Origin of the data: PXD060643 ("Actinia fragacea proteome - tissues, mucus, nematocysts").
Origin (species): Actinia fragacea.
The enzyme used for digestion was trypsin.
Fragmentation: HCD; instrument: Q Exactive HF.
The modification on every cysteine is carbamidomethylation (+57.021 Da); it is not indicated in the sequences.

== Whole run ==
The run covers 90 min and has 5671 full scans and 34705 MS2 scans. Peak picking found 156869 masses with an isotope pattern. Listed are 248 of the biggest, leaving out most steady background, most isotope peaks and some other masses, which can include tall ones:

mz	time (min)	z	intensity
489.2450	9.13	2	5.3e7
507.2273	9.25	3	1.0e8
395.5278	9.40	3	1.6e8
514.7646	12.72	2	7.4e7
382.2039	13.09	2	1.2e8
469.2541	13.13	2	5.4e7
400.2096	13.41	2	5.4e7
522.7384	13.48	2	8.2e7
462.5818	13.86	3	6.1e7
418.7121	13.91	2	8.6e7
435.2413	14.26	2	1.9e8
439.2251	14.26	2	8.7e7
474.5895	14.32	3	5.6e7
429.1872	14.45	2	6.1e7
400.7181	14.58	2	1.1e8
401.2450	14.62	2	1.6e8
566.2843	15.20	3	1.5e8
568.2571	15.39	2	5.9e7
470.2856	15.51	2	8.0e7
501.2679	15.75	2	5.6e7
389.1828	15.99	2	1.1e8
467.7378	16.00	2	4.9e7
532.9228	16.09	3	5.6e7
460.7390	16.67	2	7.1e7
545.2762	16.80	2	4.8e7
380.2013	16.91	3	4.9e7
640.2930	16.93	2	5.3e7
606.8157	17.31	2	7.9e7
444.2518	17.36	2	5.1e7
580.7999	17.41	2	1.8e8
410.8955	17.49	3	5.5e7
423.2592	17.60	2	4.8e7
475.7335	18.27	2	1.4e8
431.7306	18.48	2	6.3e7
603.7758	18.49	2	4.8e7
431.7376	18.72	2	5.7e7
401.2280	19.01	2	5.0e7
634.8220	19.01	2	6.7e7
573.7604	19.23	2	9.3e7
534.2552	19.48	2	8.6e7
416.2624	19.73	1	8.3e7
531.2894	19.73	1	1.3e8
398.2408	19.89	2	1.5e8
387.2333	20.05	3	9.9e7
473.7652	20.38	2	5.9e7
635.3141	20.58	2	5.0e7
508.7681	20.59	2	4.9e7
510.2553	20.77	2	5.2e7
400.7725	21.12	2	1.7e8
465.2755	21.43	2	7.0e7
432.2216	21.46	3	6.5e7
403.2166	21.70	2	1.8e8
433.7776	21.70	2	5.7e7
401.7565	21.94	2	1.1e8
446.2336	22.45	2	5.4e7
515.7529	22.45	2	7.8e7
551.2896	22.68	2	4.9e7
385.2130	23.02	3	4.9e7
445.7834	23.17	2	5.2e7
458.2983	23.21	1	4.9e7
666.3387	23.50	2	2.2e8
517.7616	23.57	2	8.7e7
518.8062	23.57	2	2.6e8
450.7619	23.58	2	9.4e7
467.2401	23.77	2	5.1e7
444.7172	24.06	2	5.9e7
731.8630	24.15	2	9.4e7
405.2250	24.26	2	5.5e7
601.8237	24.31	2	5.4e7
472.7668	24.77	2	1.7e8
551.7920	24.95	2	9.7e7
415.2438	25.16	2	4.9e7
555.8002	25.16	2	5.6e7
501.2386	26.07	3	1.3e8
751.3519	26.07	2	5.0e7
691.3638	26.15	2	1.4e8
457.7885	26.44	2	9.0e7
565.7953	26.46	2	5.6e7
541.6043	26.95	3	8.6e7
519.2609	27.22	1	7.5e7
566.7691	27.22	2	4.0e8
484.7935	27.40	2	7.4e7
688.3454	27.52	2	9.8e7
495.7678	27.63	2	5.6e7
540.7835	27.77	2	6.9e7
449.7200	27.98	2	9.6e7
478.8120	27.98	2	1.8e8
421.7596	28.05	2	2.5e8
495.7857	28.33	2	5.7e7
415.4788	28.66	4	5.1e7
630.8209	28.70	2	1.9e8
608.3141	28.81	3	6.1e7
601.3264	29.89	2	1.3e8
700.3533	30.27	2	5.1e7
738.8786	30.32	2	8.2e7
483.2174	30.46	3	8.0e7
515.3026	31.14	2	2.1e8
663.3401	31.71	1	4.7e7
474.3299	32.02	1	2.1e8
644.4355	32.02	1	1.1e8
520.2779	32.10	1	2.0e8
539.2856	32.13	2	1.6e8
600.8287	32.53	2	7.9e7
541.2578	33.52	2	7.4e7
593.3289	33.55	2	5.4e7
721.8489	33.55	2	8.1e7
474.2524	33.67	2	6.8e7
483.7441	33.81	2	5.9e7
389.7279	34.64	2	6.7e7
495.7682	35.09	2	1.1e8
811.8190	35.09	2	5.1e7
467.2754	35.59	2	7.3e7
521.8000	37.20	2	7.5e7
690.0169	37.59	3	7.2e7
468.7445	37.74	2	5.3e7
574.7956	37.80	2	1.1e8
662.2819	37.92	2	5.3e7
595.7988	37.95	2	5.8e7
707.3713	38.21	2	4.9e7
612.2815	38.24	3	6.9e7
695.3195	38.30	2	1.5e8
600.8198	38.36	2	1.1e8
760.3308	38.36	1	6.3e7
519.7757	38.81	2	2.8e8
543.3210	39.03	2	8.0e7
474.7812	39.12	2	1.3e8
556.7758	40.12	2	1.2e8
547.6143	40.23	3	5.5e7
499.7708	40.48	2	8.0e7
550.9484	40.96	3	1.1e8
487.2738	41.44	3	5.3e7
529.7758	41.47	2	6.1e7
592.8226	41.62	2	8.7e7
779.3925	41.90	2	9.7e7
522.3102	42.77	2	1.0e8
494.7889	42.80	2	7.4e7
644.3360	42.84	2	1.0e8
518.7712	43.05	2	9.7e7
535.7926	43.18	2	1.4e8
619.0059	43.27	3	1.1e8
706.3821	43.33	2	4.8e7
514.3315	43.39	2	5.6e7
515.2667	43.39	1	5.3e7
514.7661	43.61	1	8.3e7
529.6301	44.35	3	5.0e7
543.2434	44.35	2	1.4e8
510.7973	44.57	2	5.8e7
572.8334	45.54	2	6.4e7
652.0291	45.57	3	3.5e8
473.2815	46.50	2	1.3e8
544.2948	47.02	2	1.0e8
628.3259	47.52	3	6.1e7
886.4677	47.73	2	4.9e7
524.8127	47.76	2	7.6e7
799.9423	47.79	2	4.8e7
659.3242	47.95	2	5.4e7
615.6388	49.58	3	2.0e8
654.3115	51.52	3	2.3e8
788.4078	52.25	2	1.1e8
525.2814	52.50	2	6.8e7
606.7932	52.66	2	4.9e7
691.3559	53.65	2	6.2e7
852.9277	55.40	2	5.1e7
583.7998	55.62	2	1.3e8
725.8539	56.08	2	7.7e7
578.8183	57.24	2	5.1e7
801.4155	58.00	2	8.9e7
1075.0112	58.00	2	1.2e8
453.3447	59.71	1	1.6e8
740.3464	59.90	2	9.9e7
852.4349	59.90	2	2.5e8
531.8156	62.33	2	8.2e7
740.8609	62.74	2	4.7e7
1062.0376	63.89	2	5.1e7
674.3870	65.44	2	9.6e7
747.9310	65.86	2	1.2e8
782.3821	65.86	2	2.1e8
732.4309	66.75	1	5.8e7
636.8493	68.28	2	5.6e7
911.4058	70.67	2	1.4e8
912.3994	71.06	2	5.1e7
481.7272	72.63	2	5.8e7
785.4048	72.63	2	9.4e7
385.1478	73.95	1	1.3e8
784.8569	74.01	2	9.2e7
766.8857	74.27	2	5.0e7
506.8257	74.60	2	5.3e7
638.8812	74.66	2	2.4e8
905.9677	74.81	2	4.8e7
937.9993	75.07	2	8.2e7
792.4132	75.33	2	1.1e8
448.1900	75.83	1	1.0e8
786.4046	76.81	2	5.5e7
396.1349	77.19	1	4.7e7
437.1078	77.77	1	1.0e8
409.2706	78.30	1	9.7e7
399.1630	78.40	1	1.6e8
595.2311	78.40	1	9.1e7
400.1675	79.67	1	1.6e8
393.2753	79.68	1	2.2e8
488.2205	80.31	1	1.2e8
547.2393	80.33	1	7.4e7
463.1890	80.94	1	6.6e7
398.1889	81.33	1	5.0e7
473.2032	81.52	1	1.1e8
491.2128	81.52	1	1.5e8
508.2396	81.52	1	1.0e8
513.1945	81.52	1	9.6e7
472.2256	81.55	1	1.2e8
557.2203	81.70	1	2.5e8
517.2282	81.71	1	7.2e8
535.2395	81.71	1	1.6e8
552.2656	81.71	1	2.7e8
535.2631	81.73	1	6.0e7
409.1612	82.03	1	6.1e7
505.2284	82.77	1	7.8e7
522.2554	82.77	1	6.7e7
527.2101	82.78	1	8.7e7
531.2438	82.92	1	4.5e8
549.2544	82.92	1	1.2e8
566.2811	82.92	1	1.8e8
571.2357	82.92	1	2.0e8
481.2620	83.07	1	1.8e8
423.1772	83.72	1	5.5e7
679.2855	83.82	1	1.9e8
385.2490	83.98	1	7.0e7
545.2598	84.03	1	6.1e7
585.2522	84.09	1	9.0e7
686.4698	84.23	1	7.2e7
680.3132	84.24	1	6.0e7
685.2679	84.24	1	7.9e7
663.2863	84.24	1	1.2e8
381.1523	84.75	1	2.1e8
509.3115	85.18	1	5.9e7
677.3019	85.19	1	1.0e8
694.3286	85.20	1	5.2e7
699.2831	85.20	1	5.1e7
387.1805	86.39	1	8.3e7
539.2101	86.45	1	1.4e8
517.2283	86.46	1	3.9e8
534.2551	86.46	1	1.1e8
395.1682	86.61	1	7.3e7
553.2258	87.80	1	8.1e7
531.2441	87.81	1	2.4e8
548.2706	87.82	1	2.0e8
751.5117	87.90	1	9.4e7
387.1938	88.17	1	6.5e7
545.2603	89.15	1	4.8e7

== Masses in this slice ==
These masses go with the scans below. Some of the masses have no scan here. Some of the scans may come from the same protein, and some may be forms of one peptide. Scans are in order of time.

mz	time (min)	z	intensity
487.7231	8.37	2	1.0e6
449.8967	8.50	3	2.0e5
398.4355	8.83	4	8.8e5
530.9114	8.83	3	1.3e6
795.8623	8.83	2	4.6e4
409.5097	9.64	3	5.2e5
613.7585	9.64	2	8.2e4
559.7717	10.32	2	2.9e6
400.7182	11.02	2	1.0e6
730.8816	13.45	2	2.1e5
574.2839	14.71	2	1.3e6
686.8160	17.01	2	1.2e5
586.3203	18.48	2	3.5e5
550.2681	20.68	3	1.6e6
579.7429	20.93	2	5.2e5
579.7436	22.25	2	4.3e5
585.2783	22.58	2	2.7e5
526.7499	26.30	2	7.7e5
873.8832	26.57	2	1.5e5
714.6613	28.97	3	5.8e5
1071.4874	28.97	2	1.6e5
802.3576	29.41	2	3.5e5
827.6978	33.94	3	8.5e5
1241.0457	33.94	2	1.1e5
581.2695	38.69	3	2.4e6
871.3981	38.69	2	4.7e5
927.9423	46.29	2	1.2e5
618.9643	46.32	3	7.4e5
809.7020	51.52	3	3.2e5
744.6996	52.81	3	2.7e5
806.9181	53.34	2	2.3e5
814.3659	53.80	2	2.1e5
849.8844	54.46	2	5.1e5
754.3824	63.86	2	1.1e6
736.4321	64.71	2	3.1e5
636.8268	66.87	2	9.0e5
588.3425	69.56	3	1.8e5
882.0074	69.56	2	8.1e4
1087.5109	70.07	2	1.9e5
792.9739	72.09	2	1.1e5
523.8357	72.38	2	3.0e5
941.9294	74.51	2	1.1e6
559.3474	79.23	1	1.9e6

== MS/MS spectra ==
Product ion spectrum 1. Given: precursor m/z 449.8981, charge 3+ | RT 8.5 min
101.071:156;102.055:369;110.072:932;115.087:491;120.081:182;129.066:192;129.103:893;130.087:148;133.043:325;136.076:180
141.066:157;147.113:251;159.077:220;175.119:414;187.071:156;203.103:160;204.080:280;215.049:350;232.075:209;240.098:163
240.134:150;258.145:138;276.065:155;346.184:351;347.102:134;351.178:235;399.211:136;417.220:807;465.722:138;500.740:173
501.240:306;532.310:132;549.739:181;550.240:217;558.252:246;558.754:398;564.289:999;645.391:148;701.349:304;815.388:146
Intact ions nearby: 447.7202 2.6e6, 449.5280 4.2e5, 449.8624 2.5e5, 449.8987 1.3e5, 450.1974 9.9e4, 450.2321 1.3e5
Assigned peaks: 147.113 y1; 532.310 y4; 645.391 y5; 129.103 y1-H2O; 130.087 y1-NH3; 258.145 y2-NH3; 240.098 b2-NH3; 101.071 a1; 102.055 E immonium
Candidate: QQTESELEKQK
How sure: strong, 90%

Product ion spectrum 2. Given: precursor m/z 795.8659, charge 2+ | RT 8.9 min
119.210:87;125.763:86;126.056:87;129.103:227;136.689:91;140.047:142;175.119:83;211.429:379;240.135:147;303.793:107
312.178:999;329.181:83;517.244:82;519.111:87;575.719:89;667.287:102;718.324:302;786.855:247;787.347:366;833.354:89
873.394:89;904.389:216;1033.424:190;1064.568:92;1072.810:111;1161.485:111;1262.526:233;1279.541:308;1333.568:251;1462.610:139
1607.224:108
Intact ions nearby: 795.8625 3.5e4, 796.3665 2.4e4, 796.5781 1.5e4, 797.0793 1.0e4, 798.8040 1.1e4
Assigned peaks: 175.119 y1; 312.178 y2; 718.324 y5; 833.354 y6; 904.389 y7; 1033.424 y8; 1161.485 y9; 1262.526 y10; 1333.568 y11; 667.287 y11++; 1462.610 y12; 329.181 b3; 873.394 b8; 1279.541 b11; 240.135 b2-H2O; 786.855 prec-H2O++; 787.347 prec-NH3++
Candidate: KEATQEADQYDHR
How sure: very strong, 99%

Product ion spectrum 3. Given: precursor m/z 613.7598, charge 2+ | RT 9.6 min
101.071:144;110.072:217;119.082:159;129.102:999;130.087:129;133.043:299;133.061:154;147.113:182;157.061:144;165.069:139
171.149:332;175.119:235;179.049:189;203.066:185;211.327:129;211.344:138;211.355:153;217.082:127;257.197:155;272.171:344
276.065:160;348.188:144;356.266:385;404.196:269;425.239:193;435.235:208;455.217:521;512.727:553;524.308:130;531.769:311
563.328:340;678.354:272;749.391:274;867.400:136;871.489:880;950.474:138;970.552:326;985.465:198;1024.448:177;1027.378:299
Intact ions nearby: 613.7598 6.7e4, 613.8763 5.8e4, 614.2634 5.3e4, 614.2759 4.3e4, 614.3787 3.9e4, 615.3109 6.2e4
Assigned peaks: 175.119 y1; 272.171 y2; 435.235 y3; 563.328 y4; 678.354 y5; 749.391 y6; 455.217 y7++; 1024.448 y8; 512.727 y8++; 203.066 b2; 133.043 C(cam) immonium
Candidate: SDN(+0.98)CADKYPR
How sure: very strong, 99%

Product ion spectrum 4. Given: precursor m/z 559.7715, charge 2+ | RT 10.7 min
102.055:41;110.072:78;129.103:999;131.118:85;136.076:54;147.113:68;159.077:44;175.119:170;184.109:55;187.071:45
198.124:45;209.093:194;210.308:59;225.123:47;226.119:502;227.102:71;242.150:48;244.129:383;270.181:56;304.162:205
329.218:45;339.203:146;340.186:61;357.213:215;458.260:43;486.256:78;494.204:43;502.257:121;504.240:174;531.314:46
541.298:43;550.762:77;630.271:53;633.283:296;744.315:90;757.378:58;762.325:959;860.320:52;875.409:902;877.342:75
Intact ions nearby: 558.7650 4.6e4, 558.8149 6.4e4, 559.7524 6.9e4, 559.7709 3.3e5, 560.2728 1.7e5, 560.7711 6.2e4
Assigned peaks: 175.119 y1; 304.162 y2; 504.240 y4; 633.283 y5; 762.325 y6; 875.409 y7; 502.257 y8++; 244.129 b2; 357.213 b3; 486.256 b4; 744.315 y6-H2O; 226.119 b2-H2O; 227.102 b2-NH3; 339.203 b3-H2O; 340.186 b3-NH3; 329.218 a3; 458.260 a4; 550.762 prec-H2O++; 102.055 E immonium
Candidate: DKIEEAEER
How sure: very strong, 99%

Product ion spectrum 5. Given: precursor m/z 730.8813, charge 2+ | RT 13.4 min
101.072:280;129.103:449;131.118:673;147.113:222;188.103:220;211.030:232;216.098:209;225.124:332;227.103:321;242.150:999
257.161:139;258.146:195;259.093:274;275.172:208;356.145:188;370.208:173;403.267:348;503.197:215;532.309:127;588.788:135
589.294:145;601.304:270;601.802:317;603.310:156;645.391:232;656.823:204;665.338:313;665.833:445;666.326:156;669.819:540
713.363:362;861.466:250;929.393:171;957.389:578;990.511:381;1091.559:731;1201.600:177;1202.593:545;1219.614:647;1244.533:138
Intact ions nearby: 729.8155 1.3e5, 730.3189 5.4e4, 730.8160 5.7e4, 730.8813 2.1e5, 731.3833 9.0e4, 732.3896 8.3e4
Compared with scan 1, this peptide measures about 113.08 Da heavier. Shared peaks include that scan's y1, y4 and y5.
Assigned peaks: 147.113 y1; 275.172 y2; 403.267 y3; 532.309 y4; 645.391 y5; 861.466 y7; 990.511 y8; 1091.559 y9; 1219.614 y10; 242.150 b2; 370.208 b3; 129.103 y1-H2O; 257.161 y2-H2O; 258.146 y2-NH3; 1201.600 y10-H2O; 1202.593 y10-NH3; 601.304 y10-H2O++; 601.802 y10-NH3++; 665.338 y11-H2O++; 665.833 y11-NH3++; 225.124 b2-NH3; 101.072 Q immonium
Candidate: LQQTESELEKQK
How sure: strong, 90%

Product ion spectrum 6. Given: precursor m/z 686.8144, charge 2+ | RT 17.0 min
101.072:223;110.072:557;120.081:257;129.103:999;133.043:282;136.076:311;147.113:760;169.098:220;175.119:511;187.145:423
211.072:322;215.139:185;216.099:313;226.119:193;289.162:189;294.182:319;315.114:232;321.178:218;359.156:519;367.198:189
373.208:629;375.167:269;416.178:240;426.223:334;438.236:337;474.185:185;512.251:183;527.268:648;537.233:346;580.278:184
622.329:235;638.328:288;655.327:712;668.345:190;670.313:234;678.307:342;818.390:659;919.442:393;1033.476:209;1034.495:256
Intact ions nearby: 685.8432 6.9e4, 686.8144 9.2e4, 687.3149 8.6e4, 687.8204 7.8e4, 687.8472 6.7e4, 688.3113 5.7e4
Assigned peaks: 175.119 y1; 289.162 y2; 426.223 y3; 527.268 y4; 655.327 y5; 818.390 y6; 919.442 y7; 1033.476 y8; 537.233 b5-H2O; 678.307 prec-NH3++; 101.072 Q immonium; 110.072 H immonium; 136.076 Y immonium
Candidate: (-17.03)-QEVNTYQTHNR
How sure: very strong, 99%

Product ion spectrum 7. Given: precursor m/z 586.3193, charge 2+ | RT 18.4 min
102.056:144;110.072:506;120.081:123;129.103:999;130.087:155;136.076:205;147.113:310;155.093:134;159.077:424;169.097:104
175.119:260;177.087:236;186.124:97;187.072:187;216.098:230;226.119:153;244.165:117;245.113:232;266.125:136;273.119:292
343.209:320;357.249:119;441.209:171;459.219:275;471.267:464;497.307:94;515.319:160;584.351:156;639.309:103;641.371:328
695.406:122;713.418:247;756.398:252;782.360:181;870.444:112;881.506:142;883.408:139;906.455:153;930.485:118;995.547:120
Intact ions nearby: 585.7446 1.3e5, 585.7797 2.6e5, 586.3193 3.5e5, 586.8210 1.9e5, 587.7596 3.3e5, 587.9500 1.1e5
Assigned peaks: 177.087 y2; 459.219 y6; 515.319 b5; 713.418 b7; 881.506 b9; 995.547 b11; 159.077 y2-H2O; 216.098 y3-H2O; 273.119 y4-H2O; 441.209 y6-H2O; 639.309 y8-H2O; 497.307 b5-H2O; 695.406 b7-H2O; 226.119 internal PAG
Candidate: KLTATPTPAGGTG
How sure: strong, 90%

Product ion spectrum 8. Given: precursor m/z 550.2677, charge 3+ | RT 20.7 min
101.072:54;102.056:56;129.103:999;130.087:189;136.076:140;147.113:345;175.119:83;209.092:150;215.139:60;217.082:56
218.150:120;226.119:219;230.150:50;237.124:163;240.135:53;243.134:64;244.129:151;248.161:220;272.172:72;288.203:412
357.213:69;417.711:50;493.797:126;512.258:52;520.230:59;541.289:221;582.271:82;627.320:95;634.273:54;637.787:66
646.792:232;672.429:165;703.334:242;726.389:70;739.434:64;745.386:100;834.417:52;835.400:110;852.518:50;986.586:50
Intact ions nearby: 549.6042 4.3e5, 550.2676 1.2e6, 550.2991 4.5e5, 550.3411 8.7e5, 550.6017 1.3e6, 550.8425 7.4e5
Relative to scan 4, this peptide measures about 530.25 Da heavier. Recurring here: scan 4's b2 and b3. Shifted by that mass: that scan's y2 to 834.417 (y7 here).
Assigned peaks: 147.113 y1; 218.150 y2; 834.417 y7; 417.711 y7++; 582.271 y10++; 646.792 y11++; 703.334 y12++; 244.129 b2; 357.213 b3; 129.103 y1-H2O; 130.087 y1-NH3; 637.787 y11-H2O++; 226.119 b2-H2O; 102.056 E immonium
Candidate: DKIEEAEEREAMAK
How sure: strong, 90%

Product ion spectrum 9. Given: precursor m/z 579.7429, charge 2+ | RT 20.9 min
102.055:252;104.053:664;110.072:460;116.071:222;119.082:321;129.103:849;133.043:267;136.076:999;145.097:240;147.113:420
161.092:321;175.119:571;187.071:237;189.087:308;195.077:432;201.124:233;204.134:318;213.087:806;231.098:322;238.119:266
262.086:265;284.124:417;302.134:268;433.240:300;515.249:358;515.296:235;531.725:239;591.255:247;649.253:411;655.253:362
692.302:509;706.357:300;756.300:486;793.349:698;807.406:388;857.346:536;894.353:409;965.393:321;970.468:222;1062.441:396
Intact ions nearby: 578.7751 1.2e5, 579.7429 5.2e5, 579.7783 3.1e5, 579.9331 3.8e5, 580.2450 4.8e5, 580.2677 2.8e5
Assigned peaks: 175.119 y1; 655.253 y5; 756.300 y6; 857.346 y7; 231.098 b2; 302.134 b3; 591.255 b6; 692.302 y6-CH4SO; 793.349 y7-CH4SO; 213.087 b2-H2O; 284.124 b3-H2O; 102.055 a1; 104.053 M immonium
Candidate: (+42.01)-STATTSMM(+15.99)DR
How sure: weak, 55%
Competing matches: (+42.01)-STATTSM(+15.99)MDR - weak, 40%

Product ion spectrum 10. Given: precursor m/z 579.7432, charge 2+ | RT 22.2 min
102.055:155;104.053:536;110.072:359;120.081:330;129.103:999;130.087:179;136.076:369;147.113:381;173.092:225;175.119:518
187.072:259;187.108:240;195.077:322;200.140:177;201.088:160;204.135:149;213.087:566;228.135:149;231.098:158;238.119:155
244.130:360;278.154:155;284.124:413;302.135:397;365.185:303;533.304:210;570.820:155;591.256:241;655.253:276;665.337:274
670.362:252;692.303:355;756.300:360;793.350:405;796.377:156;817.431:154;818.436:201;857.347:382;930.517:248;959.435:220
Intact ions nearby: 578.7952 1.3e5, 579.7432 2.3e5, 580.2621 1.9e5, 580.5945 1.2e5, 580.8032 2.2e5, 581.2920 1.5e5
Assigned peaks: 175.119 y1; 655.253 y5; 756.300 y6; 857.347 y7; 231.098 b2; 302.135 b3; 591.256 b6; 692.303 y6-CH4SO; 793.350 y7-CH4SO; 213.087 b2-H2O; 284.124 b3-H2O; 102.055 a1; 104.053 M immonium
Candidate: (+42.01)-STATTSM(+15.99)MDR
How sure: weak, 50%
Competing matches: (+42.01)-STATTSMM(+15.99)DR - weak, 45%

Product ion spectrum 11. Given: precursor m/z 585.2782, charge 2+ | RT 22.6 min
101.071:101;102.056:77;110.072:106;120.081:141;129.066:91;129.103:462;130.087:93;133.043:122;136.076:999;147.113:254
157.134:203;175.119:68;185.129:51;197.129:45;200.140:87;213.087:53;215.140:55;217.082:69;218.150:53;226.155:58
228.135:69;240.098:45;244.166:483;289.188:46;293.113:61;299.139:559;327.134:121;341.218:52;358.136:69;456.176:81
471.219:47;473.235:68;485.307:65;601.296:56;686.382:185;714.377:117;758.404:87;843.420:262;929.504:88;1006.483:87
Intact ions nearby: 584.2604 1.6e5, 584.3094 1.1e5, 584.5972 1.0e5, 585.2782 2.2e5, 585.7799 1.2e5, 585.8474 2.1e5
Assigned peaks: 147.113 y1; 244.166 y2; 473.235 y4; 601.296 y5; 714.377 y6; 843.420 y7; 1006.483 y8; 327.134 b2; 456.176 b3; 129.103 y1-H2O; 130.087 y1-NH3; 226.155 y2-H2O; 299.139 a2; 213.087 internal DP; 293.113 internal YE; 358.136 internal QND; 471.219 internal IQND; 101.071 Q immonium; 102.056 E immonium; 136.076 Y immonium
Candidate: YYEIQNDPK
How sure: very strong, 99%

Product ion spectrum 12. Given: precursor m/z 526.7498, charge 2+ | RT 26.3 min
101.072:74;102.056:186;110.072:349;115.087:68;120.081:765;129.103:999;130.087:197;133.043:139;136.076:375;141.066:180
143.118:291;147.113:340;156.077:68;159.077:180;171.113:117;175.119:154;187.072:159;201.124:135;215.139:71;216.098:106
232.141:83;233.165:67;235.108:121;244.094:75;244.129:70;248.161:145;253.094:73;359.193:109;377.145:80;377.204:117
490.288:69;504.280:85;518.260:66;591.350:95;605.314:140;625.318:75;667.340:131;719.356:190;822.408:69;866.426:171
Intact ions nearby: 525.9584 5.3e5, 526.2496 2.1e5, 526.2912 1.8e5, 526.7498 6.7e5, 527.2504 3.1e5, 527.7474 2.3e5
Assigned peaks: 147.113 y1; 248.161 y2; 377.204 y3; 490.288 y4; 605.314 y5; 719.356 y6; 866.426 y7; 187.072 b2; 129.103 y1-H2O; 130.087 y1-NH3; 359.193 y3-H2O; 159.077 a2; 377.145 internal DFN; 102.056 E immonium; 120.081 F immonium
Candidate: ADFNDIETK
How sure: very strong, 99%

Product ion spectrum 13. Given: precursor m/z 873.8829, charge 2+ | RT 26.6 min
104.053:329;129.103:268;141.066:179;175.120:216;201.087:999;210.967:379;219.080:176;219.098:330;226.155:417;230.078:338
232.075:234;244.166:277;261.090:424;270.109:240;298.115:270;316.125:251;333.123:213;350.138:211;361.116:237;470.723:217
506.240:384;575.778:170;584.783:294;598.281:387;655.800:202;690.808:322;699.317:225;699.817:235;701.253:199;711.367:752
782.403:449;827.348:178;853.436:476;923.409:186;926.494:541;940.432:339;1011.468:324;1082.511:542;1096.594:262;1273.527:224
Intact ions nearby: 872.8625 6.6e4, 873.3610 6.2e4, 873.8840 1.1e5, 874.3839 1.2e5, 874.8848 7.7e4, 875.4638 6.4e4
Assigned peaks: 219.098 y2; 350.138 y3; 230.078 b2; 827.348 b7; 940.432 b8; 470.723 b8++; 1011.468 b9; 506.240 b9++; 1082.511 b10; 655.800 b12++; 699.317 b13++; 201.087 y2-H2O; 923.409 b8-NH3; 690.808 b13-NH3++; 298.115 internal NNS-H2O; 316.125 internal NNS; 333.123 internal NSM; 598.281 internal PKNEE; 711.367 internal PKNEEI; 104.053 M immonium; 699.817 b13++ iso1
Candidate: NDPKNEEIAANNSMEA
How sure: very strong, 99%

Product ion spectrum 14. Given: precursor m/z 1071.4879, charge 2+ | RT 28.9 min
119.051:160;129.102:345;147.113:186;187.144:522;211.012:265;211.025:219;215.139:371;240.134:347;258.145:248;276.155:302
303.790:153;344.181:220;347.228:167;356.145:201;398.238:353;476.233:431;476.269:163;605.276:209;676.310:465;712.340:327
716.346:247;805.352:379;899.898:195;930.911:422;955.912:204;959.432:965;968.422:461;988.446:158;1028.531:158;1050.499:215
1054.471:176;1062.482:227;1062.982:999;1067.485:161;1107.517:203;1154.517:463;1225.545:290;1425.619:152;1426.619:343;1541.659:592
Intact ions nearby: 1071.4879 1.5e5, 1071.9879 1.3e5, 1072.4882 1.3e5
Assigned peaks: 147.113 y1; 276.155 y2; 476.233 y4; 605.276 y5; 676.310 y6; 805.352 y7; 968.422 y8; 1067.485 y9; 1154.517 y10; 1225.545 y11; 1426.619 y13; 1541.659 y14; 899.898 y16++; 215.139 b2; 344.181 b3; 716.346 b6; 988.446 b9; 129.102 y1-H2O; 258.145 y2-H2O; 955.912 y17-NH3++; 187.144 a2; 1062.482 prec-H2O++; 1062.982 prec-NH3++
Candidate: TLEEKDSNASVYEAEAEEK
How sure: very strong, 99%

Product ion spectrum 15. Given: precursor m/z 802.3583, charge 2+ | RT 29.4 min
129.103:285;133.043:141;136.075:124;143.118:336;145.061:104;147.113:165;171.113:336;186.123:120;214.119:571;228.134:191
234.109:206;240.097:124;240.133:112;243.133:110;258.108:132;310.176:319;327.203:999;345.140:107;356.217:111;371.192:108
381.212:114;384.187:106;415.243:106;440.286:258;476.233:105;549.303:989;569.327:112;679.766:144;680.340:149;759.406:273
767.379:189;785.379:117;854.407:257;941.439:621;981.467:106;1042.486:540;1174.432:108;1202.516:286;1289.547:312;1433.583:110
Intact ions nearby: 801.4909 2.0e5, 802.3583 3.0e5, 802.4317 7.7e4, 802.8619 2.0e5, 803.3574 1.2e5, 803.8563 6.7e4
Assigned peaks: 147.113 y1; 310.176 y2; 381.212 y3; 549.303 y5; 680.340 y6; 767.379 y7; 854.407 y8; 941.439 y9; 1042.486 y10; 1202.516 y11; 1289.547 y12; 171.113 b2; 228.134 b3; 129.103 y1-H2O; 384.187 b5-H2O; 143.118 a2; 145.061 internal GS; 240.133 internal PAA; 133.043 C(cam) immonium; 136.075 Y immonium
Candidate: GLGSSCTSSSMPAAYK
How sure: very strong, 99%

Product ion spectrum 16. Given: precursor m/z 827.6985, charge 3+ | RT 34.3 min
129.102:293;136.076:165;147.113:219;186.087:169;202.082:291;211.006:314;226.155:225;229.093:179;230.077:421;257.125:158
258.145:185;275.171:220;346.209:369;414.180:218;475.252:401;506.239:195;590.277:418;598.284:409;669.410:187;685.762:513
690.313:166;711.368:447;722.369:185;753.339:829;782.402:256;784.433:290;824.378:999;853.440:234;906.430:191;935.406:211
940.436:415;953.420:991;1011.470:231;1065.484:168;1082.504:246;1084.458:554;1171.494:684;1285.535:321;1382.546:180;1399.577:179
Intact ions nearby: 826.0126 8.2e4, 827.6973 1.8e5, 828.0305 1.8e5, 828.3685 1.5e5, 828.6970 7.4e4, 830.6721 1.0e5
Against scan 13, the neutral mass is about 734.32 Da heavier. Recurring here: scan 13's b2, b8, b9, b9++ and b10. Moved by the same mass: that scan's y2 to 953.420 (y8 here), y3 to 1084.458 (y9 here).
Assigned peaks: 147.113 y1; 275.171 y2; 346.209 y3; 475.252 y4; 590.277 y5; 753.339 y6; 824.378 y7; 953.420 y8; 1084.458 y9; 1171.494 y10; 1285.535 y11; 1399.577 y12; 230.077 b2; 414.180 b7++; 940.436 b8; 1011.470 b9; 506.239 b9++; 1082.504 b10; 129.102 y1-H2O; 258.145 y2-NH3; 935.406 y8-H2O; 1382.546 y12-NH3; 1065.484 b10-NH3; 690.313 b13-H2O++; 202.082 a2; 186.087 internal AN; 226.155 internal PK; 229.093 internal NN; 257.125 internal AAN; 598.284 internal PKNEE; 711.368 internal PKNEEI; 136.076 Y immonium
Candidate: NDPKNEEIAANNSMEAYDEAQK
How sure: very strong, 99%

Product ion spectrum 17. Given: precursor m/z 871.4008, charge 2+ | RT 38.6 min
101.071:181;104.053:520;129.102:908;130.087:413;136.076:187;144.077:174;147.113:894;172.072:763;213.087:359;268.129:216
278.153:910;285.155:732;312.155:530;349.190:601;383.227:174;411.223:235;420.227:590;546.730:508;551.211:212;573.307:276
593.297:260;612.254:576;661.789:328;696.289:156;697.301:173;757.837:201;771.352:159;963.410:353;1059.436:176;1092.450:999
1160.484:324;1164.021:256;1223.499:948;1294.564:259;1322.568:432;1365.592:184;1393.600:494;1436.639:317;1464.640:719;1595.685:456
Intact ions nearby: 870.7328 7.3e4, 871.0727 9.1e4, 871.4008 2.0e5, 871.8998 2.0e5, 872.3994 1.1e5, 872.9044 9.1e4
Assigned peaks: 147.113 y1; 278.153 y2; 349.190 y3; 420.227 y4; 771.352 y13++; 963.410 b8; 1092.450 b9; 546.730 b9++; 1223.499 b10; 612.254 b10++; 1322.568 b11; 661.789 b11++; 1393.600 b12; 697.301 b12++; 1464.640 b13; 1595.685 b14; 129.102 y1-H2O; 130.087 y1-NH3; 1294.564 a11; 1436.639 a13; 101.071 Q immonium; 104.053 M immonium; 136.076 Y immonium
Candidate: AEQAERYDEMVAAMK
How sure: very strong, 99%

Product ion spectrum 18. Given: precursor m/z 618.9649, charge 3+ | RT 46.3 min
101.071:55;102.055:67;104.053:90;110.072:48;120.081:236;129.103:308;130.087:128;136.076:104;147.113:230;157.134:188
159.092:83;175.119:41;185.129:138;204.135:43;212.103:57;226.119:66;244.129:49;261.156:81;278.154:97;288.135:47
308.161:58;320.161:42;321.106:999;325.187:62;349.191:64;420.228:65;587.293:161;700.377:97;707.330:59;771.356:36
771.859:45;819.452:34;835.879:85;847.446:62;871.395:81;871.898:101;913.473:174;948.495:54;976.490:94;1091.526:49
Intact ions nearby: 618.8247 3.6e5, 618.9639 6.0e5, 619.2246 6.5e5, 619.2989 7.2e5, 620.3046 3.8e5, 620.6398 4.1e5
Compared with scan 17, the neutral mass is about 113.09 Da heavier. Shared peaks include scan 17's y1, y2, y3, y4 and y13++.
Assigned peaks: 147.113 y1; 278.154 y2; 349.191 y3; 420.228 y4; 707.330 y12++; 771.356 y13++; 835.879 y14++; 871.395 y15++; 185.129 b2; 129.103 y1-H2O; 130.087 y1-NH3; 157.134 a2; 101.071 Q immonium; 102.055 E immonium; 104.053 M immonium; 136.076 Y immonium; 771.859 y13++ iso1; 871.898 y15++ iso1
Candidate: LAEQAERYDEMVAAMK
How sure: very strong, 99%

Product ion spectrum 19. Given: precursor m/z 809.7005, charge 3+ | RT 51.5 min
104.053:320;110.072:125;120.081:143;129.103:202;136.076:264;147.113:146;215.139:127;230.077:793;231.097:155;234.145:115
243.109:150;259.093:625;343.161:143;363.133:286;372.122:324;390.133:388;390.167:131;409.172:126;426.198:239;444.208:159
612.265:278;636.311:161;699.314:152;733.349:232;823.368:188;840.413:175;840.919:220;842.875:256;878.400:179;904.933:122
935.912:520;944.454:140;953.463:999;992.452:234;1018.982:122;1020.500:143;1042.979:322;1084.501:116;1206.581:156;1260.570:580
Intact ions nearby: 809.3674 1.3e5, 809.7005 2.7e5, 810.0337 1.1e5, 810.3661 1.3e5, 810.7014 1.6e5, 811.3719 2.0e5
Assigned peaks: 1260.570 y12; 699.314 y13++; 842.875 y16++; 935.912 y17++; 992.452 y18++; 1042.979 y19++; 733.349 y20+++; 230.077 b2; 343.161 b3; 444.208 b4; 426.198 b4-H2O; 110.072 H immonium
Candidate: DNLTLWTADHPSEEADRGETAV
How sure: strong, 90%

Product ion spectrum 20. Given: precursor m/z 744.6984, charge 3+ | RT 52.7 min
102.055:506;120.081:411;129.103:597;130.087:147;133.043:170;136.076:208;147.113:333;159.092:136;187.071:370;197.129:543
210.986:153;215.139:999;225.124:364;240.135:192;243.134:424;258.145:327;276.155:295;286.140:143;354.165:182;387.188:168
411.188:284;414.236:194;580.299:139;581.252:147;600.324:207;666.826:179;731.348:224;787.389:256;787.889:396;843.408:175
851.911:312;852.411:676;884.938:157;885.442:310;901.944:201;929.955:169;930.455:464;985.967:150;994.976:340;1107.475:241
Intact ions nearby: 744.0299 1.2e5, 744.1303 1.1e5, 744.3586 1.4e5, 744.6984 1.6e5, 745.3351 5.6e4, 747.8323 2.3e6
Assigned peaks: 147.113 y1; 276.155 y2; 580.299 y9++; 787.389 y13++; 851.911 y14++; 929.955 y16++; 243.134 b2; 129.103 y1-H2O; 130.087 y1-NH3; 258.145 y2-H2O; 387.188 y3-H2O; 985.967 y17-NH3++; 225.124 b2-H2O; 354.165 b3-H2O; 411.188 b4-H2O; 102.055 a1; 215.139 a2; 187.071 internal EG; 286.140 internal EGV; 787.889 y13++ iso1; 852.411 y14++ iso1; 930.455 y16++ iso1
Candidate: ELEGVELEGDERLNELEEK via the M+2 peak
How sure: weak, 60%
Competing matches: ELEGVELEGDERLN(+0.98)ELEEK via the M+1 peak - very weak, 30%

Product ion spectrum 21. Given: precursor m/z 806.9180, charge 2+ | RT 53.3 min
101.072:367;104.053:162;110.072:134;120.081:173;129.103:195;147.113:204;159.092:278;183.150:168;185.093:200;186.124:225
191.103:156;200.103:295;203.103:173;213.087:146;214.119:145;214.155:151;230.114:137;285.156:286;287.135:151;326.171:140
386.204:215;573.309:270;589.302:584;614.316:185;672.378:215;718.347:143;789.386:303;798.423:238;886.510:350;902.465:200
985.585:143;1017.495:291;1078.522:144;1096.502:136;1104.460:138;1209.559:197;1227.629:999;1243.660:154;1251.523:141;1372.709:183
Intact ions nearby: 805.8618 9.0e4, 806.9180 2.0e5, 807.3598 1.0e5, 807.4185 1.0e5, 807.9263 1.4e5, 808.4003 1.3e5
Assigned peaks: 147.113 y1; 589.302 y5; 718.347 y6; 789.386 y7; 902.465 y8; 1017.495 y9; 1227.629 y11; 614.316 y11++; 285.156 b3; 386.204 b4; 129.103 a2; 185.093 internal PD-CO; 213.087 internal PD; 230.114 internal QT; 287.135 internal GQT; 326.171 internal PID; 101.072 Q immonium; 104.053 M immonium
Candidate: VGQTPIDLAEPDMVK
How sure: very strong, 99%
Further peaks fit a co-eluting peptide: QLEEEVTLVGNNLR, charge 2, m/z 807.43; its peaks: 573.309 y5; 672.378 y6; 886.510 y8; 985.585 y9; 1243.660 y11; 1372.709 y12

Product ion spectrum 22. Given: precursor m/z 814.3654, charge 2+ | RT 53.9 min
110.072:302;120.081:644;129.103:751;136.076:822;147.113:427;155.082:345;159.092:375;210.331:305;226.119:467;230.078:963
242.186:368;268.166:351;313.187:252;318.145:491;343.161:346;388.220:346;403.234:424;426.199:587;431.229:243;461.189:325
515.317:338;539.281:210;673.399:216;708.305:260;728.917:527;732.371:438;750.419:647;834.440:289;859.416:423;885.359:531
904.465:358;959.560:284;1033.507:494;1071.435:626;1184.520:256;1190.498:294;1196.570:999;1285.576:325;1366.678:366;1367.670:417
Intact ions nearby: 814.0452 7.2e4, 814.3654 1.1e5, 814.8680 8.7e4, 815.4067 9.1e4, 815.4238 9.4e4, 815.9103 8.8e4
Assigned peaks: 461.189 y4; 885.359 y8; 1071.435 y9; 1184.520 y10; 1285.576 y11; 230.078 b2; 343.161 b3; 426.199 b4-H2O; 539.281 b5-H2O; 110.072 H immonium; 159.092 W immonium
Candidate: DNLTLWTADHPSEE
How sure: strong, 90%

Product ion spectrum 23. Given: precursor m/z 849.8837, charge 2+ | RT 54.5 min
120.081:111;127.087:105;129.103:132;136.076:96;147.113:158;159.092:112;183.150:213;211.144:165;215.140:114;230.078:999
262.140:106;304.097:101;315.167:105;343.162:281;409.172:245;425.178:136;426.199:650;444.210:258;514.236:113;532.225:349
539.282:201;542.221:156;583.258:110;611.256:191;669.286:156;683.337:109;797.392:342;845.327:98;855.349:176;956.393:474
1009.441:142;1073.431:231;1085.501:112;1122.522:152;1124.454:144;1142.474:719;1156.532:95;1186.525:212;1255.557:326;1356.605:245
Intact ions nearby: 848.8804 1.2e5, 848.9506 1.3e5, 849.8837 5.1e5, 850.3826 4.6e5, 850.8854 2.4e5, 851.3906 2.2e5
Relative to scan 22, this peptide measures about 71.04 Da heavier. Recurring here: that scan's b2 and b3. Shifted by that mass: that scan's y4 to 532.225 (y5 here), y8 to 956.393 (y9 here), y9 to 1142.474 (y10 here), y10 to 1255.557 (y11 here), y11 to 1356.605 (y12 here).
Assigned peaks: 532.225 y5; 669.286 y6; 855.349 y8; 956.393 y9; 1142.474 y10; 1255.557 y11; 1356.605 y12; 230.078 b2; 343.162 b3; 444.210 b4; 1124.454 y10-H2O; 426.199 b4-H2O; 539.282 b5-H2O; 315.167 a3; 215.140 internal LT; 425.178 internal TADH; 159.092 W immonium
Candidate: DNLTLWTADHPSEEA
How sure: very strong, 99%

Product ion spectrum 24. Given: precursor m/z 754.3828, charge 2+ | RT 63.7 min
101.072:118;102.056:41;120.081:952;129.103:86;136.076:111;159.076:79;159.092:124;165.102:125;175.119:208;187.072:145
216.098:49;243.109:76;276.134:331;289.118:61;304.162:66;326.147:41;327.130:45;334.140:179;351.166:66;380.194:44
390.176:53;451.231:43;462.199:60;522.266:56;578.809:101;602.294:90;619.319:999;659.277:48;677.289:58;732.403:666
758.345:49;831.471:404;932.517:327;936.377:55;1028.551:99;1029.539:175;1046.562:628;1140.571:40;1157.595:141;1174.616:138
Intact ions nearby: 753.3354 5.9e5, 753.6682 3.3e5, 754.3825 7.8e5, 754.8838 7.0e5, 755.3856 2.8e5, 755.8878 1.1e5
Assigned peaks: 175.119 y1; 304.162 y2; 451.231 y3; 522.266 y4; 619.319 y5; 732.403 y6; 831.471 y7; 932.517 y8; 1046.562 y9; 1174.616 y10; 187.072 b2; 334.140 b3; 462.199 b4; 677.289 b6; 602.294 y5-NH3; 1028.551 y9-H2O; 1029.539 y9-NH3; 1157.595 y10-NH3; 578.809 y10-H2O++; 659.277 b6-H2O; 758.345 b7-H2O; 159.076 a2; 216.098 internal NT; 243.109 internal QN; 276.134 internal FQ; 390.176 internal FQN; 101.072 Q immonium; 102.056 E immonium; 120.081 F immonium
Candidate: DAFQNTVLPAFER
How sure: very strong, 99%

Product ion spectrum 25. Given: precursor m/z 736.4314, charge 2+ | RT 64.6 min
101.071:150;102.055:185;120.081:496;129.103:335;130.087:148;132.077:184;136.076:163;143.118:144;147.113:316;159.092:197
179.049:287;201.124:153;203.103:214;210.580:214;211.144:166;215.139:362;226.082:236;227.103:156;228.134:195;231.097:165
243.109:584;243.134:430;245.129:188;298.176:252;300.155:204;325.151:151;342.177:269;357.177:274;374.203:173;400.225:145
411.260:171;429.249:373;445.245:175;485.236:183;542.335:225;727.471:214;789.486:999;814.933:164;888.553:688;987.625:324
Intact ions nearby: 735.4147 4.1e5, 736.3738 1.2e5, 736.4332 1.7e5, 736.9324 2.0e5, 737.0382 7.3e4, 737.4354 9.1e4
Assigned peaks: 147.113 y1; 789.486 y7; 888.553 y8; 987.625 y9; 243.134 b2; 357.177 b3; 485.236 b4; 129.103 y1-H2O; 130.087 y1-NH3; 215.139 a2; 342.177 internal NQV; 429.249 internal PIFA; 542.335 internal PIFAI; 101.071 Q immonium; 102.055 E immonium; 120.081 F immonium
Candidate: LENQVVPIFAITK
How sure: very strong, 99%

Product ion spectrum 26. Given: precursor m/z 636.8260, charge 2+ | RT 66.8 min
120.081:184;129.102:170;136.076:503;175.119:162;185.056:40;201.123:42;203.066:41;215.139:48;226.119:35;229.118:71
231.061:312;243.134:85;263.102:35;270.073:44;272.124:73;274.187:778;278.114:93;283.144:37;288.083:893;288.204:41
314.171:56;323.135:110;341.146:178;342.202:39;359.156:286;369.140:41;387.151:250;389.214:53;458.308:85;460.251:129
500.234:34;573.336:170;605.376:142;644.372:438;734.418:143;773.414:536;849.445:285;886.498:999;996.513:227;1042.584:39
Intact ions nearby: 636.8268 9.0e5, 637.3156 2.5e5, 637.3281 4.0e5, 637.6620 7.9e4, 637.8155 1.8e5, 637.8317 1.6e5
Assigned peaks: 175.119 y1; 288.204 y2; 458.308 y4; 644.372 y6; 773.414 y7; 243.134 b2; 314.171 b3; 500.234 b5; 215.139 a2
Candidate: ELAGEEGEGLLR
How sure: very strong, 99%

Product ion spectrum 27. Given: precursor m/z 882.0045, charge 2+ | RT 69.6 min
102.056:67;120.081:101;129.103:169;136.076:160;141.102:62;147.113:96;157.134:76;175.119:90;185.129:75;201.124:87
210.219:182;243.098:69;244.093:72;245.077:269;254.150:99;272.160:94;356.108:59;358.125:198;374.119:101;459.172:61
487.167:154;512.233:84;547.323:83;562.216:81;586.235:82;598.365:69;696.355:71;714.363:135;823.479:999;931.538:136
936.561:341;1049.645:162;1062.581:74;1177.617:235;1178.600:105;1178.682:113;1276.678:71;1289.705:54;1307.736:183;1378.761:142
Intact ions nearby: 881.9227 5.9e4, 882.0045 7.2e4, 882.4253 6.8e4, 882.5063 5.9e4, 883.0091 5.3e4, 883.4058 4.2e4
Assigned peaks: 175.119 y1; 598.365 y6; 823.479 y8; 936.561 y9; 1049.645 y10; 1178.682 y11; 1307.736 y12; 1378.761 y13; 185.129 b2; 272.160 b3; 714.363 b7; 1289.705 y12-H2O; 254.150 b3-H2O; 696.355 b7-H2O; 157.134 a2; 201.124 internal LS; 102.056 E immonium
Candidate: ALSLAEEILPQGPVAVR
How sure: strong, 90%

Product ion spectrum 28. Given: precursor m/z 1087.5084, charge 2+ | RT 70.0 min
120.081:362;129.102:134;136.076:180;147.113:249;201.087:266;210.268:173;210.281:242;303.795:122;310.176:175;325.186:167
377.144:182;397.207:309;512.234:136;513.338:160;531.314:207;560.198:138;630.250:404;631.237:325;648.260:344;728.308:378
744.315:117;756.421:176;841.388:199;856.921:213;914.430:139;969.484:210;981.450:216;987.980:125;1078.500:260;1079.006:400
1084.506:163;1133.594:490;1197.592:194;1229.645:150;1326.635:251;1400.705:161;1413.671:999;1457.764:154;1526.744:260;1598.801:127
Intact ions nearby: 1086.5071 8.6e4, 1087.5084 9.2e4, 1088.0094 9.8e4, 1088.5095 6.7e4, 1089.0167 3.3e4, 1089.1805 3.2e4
Assigned peaks: 147.113 y1; 310.176 y2; 397.207 y3; 512.234 y4; 728.308 y6; 841.388 y7; 969.484 y8; 1084.506 y9; 1197.592 y10; 1326.635 y11; 1413.671 y12; 1526.744 y13; 201.087 b2; 648.260 b6; 129.102 y1-H2O; 560.198 b5-NH3; 630.250 b6-H2O; 631.237 b6-NH3; 744.315 b7-NH3; 1078.500 prec-H2O++; 1079.006 prec-NH3++; 377.144 internal FDN; 120.081 F immonium; 136.076 Y immonium
Candidate: EAFDNAISELDKLSEDSYK
How sure: very strong, 99%

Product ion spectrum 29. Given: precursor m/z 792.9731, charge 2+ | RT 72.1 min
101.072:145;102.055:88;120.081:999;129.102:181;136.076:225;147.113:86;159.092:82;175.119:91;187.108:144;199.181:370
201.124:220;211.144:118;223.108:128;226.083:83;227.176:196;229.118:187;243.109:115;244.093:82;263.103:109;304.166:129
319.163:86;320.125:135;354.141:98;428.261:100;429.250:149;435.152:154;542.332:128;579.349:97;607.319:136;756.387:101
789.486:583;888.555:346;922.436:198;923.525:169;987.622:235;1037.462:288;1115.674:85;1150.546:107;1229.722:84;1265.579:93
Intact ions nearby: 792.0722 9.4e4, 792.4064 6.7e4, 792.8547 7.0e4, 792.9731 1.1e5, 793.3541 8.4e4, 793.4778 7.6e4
Relative to scan 25, the neutral mass is about 113.08 Da heavier. Recurring here: that scan's y1, y7, y8 and y9.
Assigned peaks: 147.113 y1; 579.349 y5; 789.486 y7; 888.555 y8; 987.622 y9; 1115.674 y10; 1229.722 y11; 227.176 b2; 129.102 y1-H2O; 199.181 a2; 211.144 internal PI; 226.083 internal EN-H2O; 243.109 internal NQ; 244.093 internal EN; 429.250 internal PIFA; 542.332 internal PIFAI; 101.072 Q immonium; 102.055 E immonium; 120.081 F immonium
Candidate: LLENQVVPIFAITK
How sure: very strong, 99%

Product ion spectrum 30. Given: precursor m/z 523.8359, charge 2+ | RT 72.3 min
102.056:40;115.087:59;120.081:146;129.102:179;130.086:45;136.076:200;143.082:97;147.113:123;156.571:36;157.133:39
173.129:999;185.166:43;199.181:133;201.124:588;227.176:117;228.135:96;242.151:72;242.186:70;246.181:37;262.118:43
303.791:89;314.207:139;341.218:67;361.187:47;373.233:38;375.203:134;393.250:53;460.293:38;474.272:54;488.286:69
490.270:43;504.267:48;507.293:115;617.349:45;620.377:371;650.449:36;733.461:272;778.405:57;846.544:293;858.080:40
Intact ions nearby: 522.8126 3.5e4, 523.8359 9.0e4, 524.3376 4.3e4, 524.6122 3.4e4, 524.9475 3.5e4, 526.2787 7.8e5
Assigned peaks: 147.113 y1; 246.181 y2; 393.250 y3; 507.293 y4; 620.377 y5; 733.461 y6; 846.544 y7; 201.124 b2; 314.207 b3; 129.102 y1-H2O; 130.086 y1-NH3; 490.270 y4-NH3; 173.129 a2; 199.181 internal LL-CO; 227.176 internal LL; 228.135 internal LN; 262.118 internal NF; 341.218 internal LLN; 361.187 internal NFV; 375.203 internal LNF; 474.272 internal LNFV; 488.286 internal LLNF; 120.081 F immonium
Candidate: SLLLLNFVK
How sure: moderate, 70%
Competing matches: SILLLNFVK - very weak, 25%

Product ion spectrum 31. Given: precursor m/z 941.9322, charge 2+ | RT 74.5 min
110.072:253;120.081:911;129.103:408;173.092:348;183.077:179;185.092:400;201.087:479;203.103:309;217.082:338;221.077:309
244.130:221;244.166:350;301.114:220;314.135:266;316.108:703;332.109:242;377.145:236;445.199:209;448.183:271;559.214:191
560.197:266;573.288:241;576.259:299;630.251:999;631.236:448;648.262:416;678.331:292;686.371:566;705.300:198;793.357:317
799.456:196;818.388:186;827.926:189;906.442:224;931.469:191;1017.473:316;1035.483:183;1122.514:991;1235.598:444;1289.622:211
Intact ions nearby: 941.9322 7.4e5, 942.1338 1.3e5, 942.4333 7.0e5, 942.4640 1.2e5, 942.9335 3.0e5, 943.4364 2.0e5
Relative to scan 28, the neutral mass is about 291.15 Da lighter. The peaks in common include that scan's b2 and b6. Shifted by that mass: that scan's y4 to 221.077 (y2 here), y8 to 678.331 (y6 here), y9 to 793.357 (y7 here), y10 to 906.442 (y8 here), y11 to 1035.483 (y9 here).
Assigned peaks: 221.077 y2; 678.331 y6; 793.357 y7; 906.442 y8; 1035.483 y9; 1122.514 y10; 1235.598 y11; 201.087 b2; 648.262 b6; 332.109 y3-H2O; 1017.473 y9-H2O; 1289.622 y12-NH3; 183.077 b2-H2O; 559.214 b5-H2O; 560.197 b5-NH3; 630.251 b6-H2O; 631.236 b6-NH3; 173.092 a2; 217.082 internal SE; 244.130 internal DK; 301.114 internal DNA; 377.145 internal FDN; 448.183 internal AFDN; 120.081 F immonium
Candidate: EAFDNAISELDKLSEDS
How sure: very strong, 99%

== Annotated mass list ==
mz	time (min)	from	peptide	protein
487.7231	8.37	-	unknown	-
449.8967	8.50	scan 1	QQTESELEKQK	Tropomyosin-2-like (A0A6P8I3W1)
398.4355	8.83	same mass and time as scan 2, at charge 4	KEATQEADQYDHR	Tropomyosin-2-like (A0A6P8I3W1)
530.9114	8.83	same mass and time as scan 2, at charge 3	KEATQEADQYDHR	Tropomyosin-2-like (A0A6P8I3W1)
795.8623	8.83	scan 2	KEATQEADQYDHR	Tropomyosin-2-like (A0A6P8I3W1)
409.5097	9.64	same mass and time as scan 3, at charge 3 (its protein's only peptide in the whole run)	SDN(+0.98)CADKYPR	Uncharacterized protein LOC116306328 (A0A6P8IYH9) (rests on one peptide)
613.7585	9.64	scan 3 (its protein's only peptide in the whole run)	SDN(+0.98)CADKYPR	Uncharacterized protein LOC116306328 (A0A6P8IYH9) (rests on one peptide)
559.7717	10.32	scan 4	DKIEEAEER	Tropomyosin-2-like (A0A6P8I3W1)
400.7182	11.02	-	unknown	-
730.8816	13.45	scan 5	LQQTESELEKQK	Tropomyosin-2-like (A0A6P8I3W1)
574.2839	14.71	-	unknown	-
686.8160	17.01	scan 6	(-17.03)-QEVNTYQTHNR	Enhancer of mRNA-decapping protein 4-like isoform X1 (A0A6P8H813)
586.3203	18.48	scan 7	KLTATPTPAGGTG	Splicing factor 3B subunit 1 (A0A6P8HJB8)
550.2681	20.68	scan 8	DKIEEAEEREAMAK	Tropomyosin-2-like (A0A6P8I3W1)
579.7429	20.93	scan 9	(+42.01)-STATTSMM(+15.99)DR (site uncertain)	Tropomyosin-2-like (A0A6P8I3W1)
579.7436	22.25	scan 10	(+42.01)-STATTSM(+15.99)MDR (site uncertain)	Tropomyosin-2-like (A0A6P8I3W1)
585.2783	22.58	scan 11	YYEIQNDPK	14-3-3-like protein (A0A6P8IWK4)
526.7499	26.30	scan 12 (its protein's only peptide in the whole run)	ADFNDIETK	ADP-ribosylation factor GTPase-activating protein 3-like (A0A6P8HHS7) (rests on one peptide)
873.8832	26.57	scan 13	NDPKNEEIAANNSMEA	14-3-3-like protein (A0A6P8IWK4)
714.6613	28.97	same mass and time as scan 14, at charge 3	TLEEKDSNASVYEAEAEEK	Tropomyosin-2-like (A0A6P8I3W1)
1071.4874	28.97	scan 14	TLEEKDSNASVYEAEAEEK	Tropomyosin-2-like (A0A6P8I3W1)
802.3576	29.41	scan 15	GLGSSCTSSSMPAAYK	DBH-like monooxygenase protein 1 homolog isoform X1 (A0A6P8J0I7)
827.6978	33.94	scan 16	NDPKNEEIAANNSMEAYDEAQK	14-3-3-like protein (A0A6P8IWK4)
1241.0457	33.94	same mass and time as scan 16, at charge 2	NDPKNEEIAANNSMEAYDEAQK	14-3-3-like protein (A0A6P8IWK4)
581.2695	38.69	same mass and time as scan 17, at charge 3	AEQAERYDEMVAAMK	14-3-3-like protein (A0A6P8IWK4)
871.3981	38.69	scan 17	AEQAERYDEMVAAMK	14-3-3-like protein (A0A6P8IWK4)
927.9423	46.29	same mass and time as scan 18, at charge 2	LAEQAERYDEMVAAMK	14-3-3-like protein (A0A6P8IWK4)
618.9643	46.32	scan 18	LAEQAERYDEMVAAMK	14-3-3-like protein (A0A6P8IWK4)
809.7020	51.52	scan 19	DNLTLWTADHPSEEADRGETAV	14-3-3-like protein (A0A6P8IWK4)
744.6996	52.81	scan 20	ELEGVELEGDERLNELEEK via the M+2 peak (uncertain)	Tropomyosin-2-like (A0A6P8I3W1)
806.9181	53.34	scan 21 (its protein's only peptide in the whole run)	VGQTPIDLAEPDMVK	Protein phosphatase 1 regulatory subunit 12B (A0A6P8IQ19) (rests on one peptide)
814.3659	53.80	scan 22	DNLTLWTADHPSEE	14-3-3-like protein (A0A6P8IWK4)
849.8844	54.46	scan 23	DNLTLWTADHPSEEA	14-3-3-like protein (A0A6P8IWK4)
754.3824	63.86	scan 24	DAFQNTVLPAFER	Enhancer of mRNA-decapping protein 4-like isoform X1 (A0A6P8H813)
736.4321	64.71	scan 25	LENQVVPIFAITK	Integrin beta (A0A6P8IZR4)
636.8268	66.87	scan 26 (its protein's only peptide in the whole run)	ELAGEEGEGLLR	RalBP1-associated Eps domain-containing protein 1-like isoform X1 (A0A6P8ISF7) (rests on one peptide)
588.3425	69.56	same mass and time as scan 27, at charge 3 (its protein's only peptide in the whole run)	ALSLAEEILPQGPVAVR	Methylglutaconyl-CoA hydratase, mitochondrial-like (A0A6P8IIR2) (rests on one peptide)
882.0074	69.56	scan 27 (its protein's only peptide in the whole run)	ALSLAEEILPQGPVAVR	Methylglutaconyl-CoA hydratase, mitochondrial-like (A0A6P8IIR2) (rests on one peptide)
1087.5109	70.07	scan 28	EAFDNAISELDKLSEDSYK	14-3-3-like protein (A0A6P8IWK4)
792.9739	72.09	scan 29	LLENQVVPIFAITK	Integrin beta (A0A6P8IZR4)
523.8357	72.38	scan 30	SLLLLNFVK (I or L uncertain)	DBH-like monooxygenase protein 1 homolog isoform X1 (A0A6P8J0I7)
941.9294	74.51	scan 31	EAFDNAISELDKLSEDS	14-3-3-like protein (A0A6P8IWK4)
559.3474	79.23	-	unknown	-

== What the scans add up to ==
- Scans 1, 2, 4, 5, 8, 9, 10, 14 and 20: 8 peptides of Tropomyosin-2-like (LOC116295717, A0A6P8I3W1, Actinia tenebrosa). These scans cover residues 2-11, 21-34, 95-113, 115-127, 135-146 and 172-190 of its 252 residues.
- Scans 6 and 24: 2 peptides of Enhancer of mRNA-decapping protein 4-like isoform X1 (LOC116289775, A0A6P8H813, Actinia tenebrosa). These scans cover residues 907-917 and 1065-1077 of its 1347 residues.
- Scans 11, 13, 16, 17, 18, 19, 22, 23, 28 and 31: 10 peptides of 14-3-3-like protein (LOC116304787, A0A6P8IWK4, Actinia tenebrosa). These scans cover residues 13-28, 139-160, 184-192, 200-218 and 229-250 of its 260 residues.
- Scans 15 and 30: 2 peptides of DBH-like monooxygenase protein 1 homolog isoform X1 (LOC116305630, A0A6P8J0I7, Actinia tenebrosa). These scans cover residues 170-178 and 484-499 of its 617 residues.
- Scans 25 and 29: 2 peptides of Integrin beta (LOC116306714, A0A6P8IZR4, Actinia tenebrosa). These scans cover residues 312-325 of its 775 residues.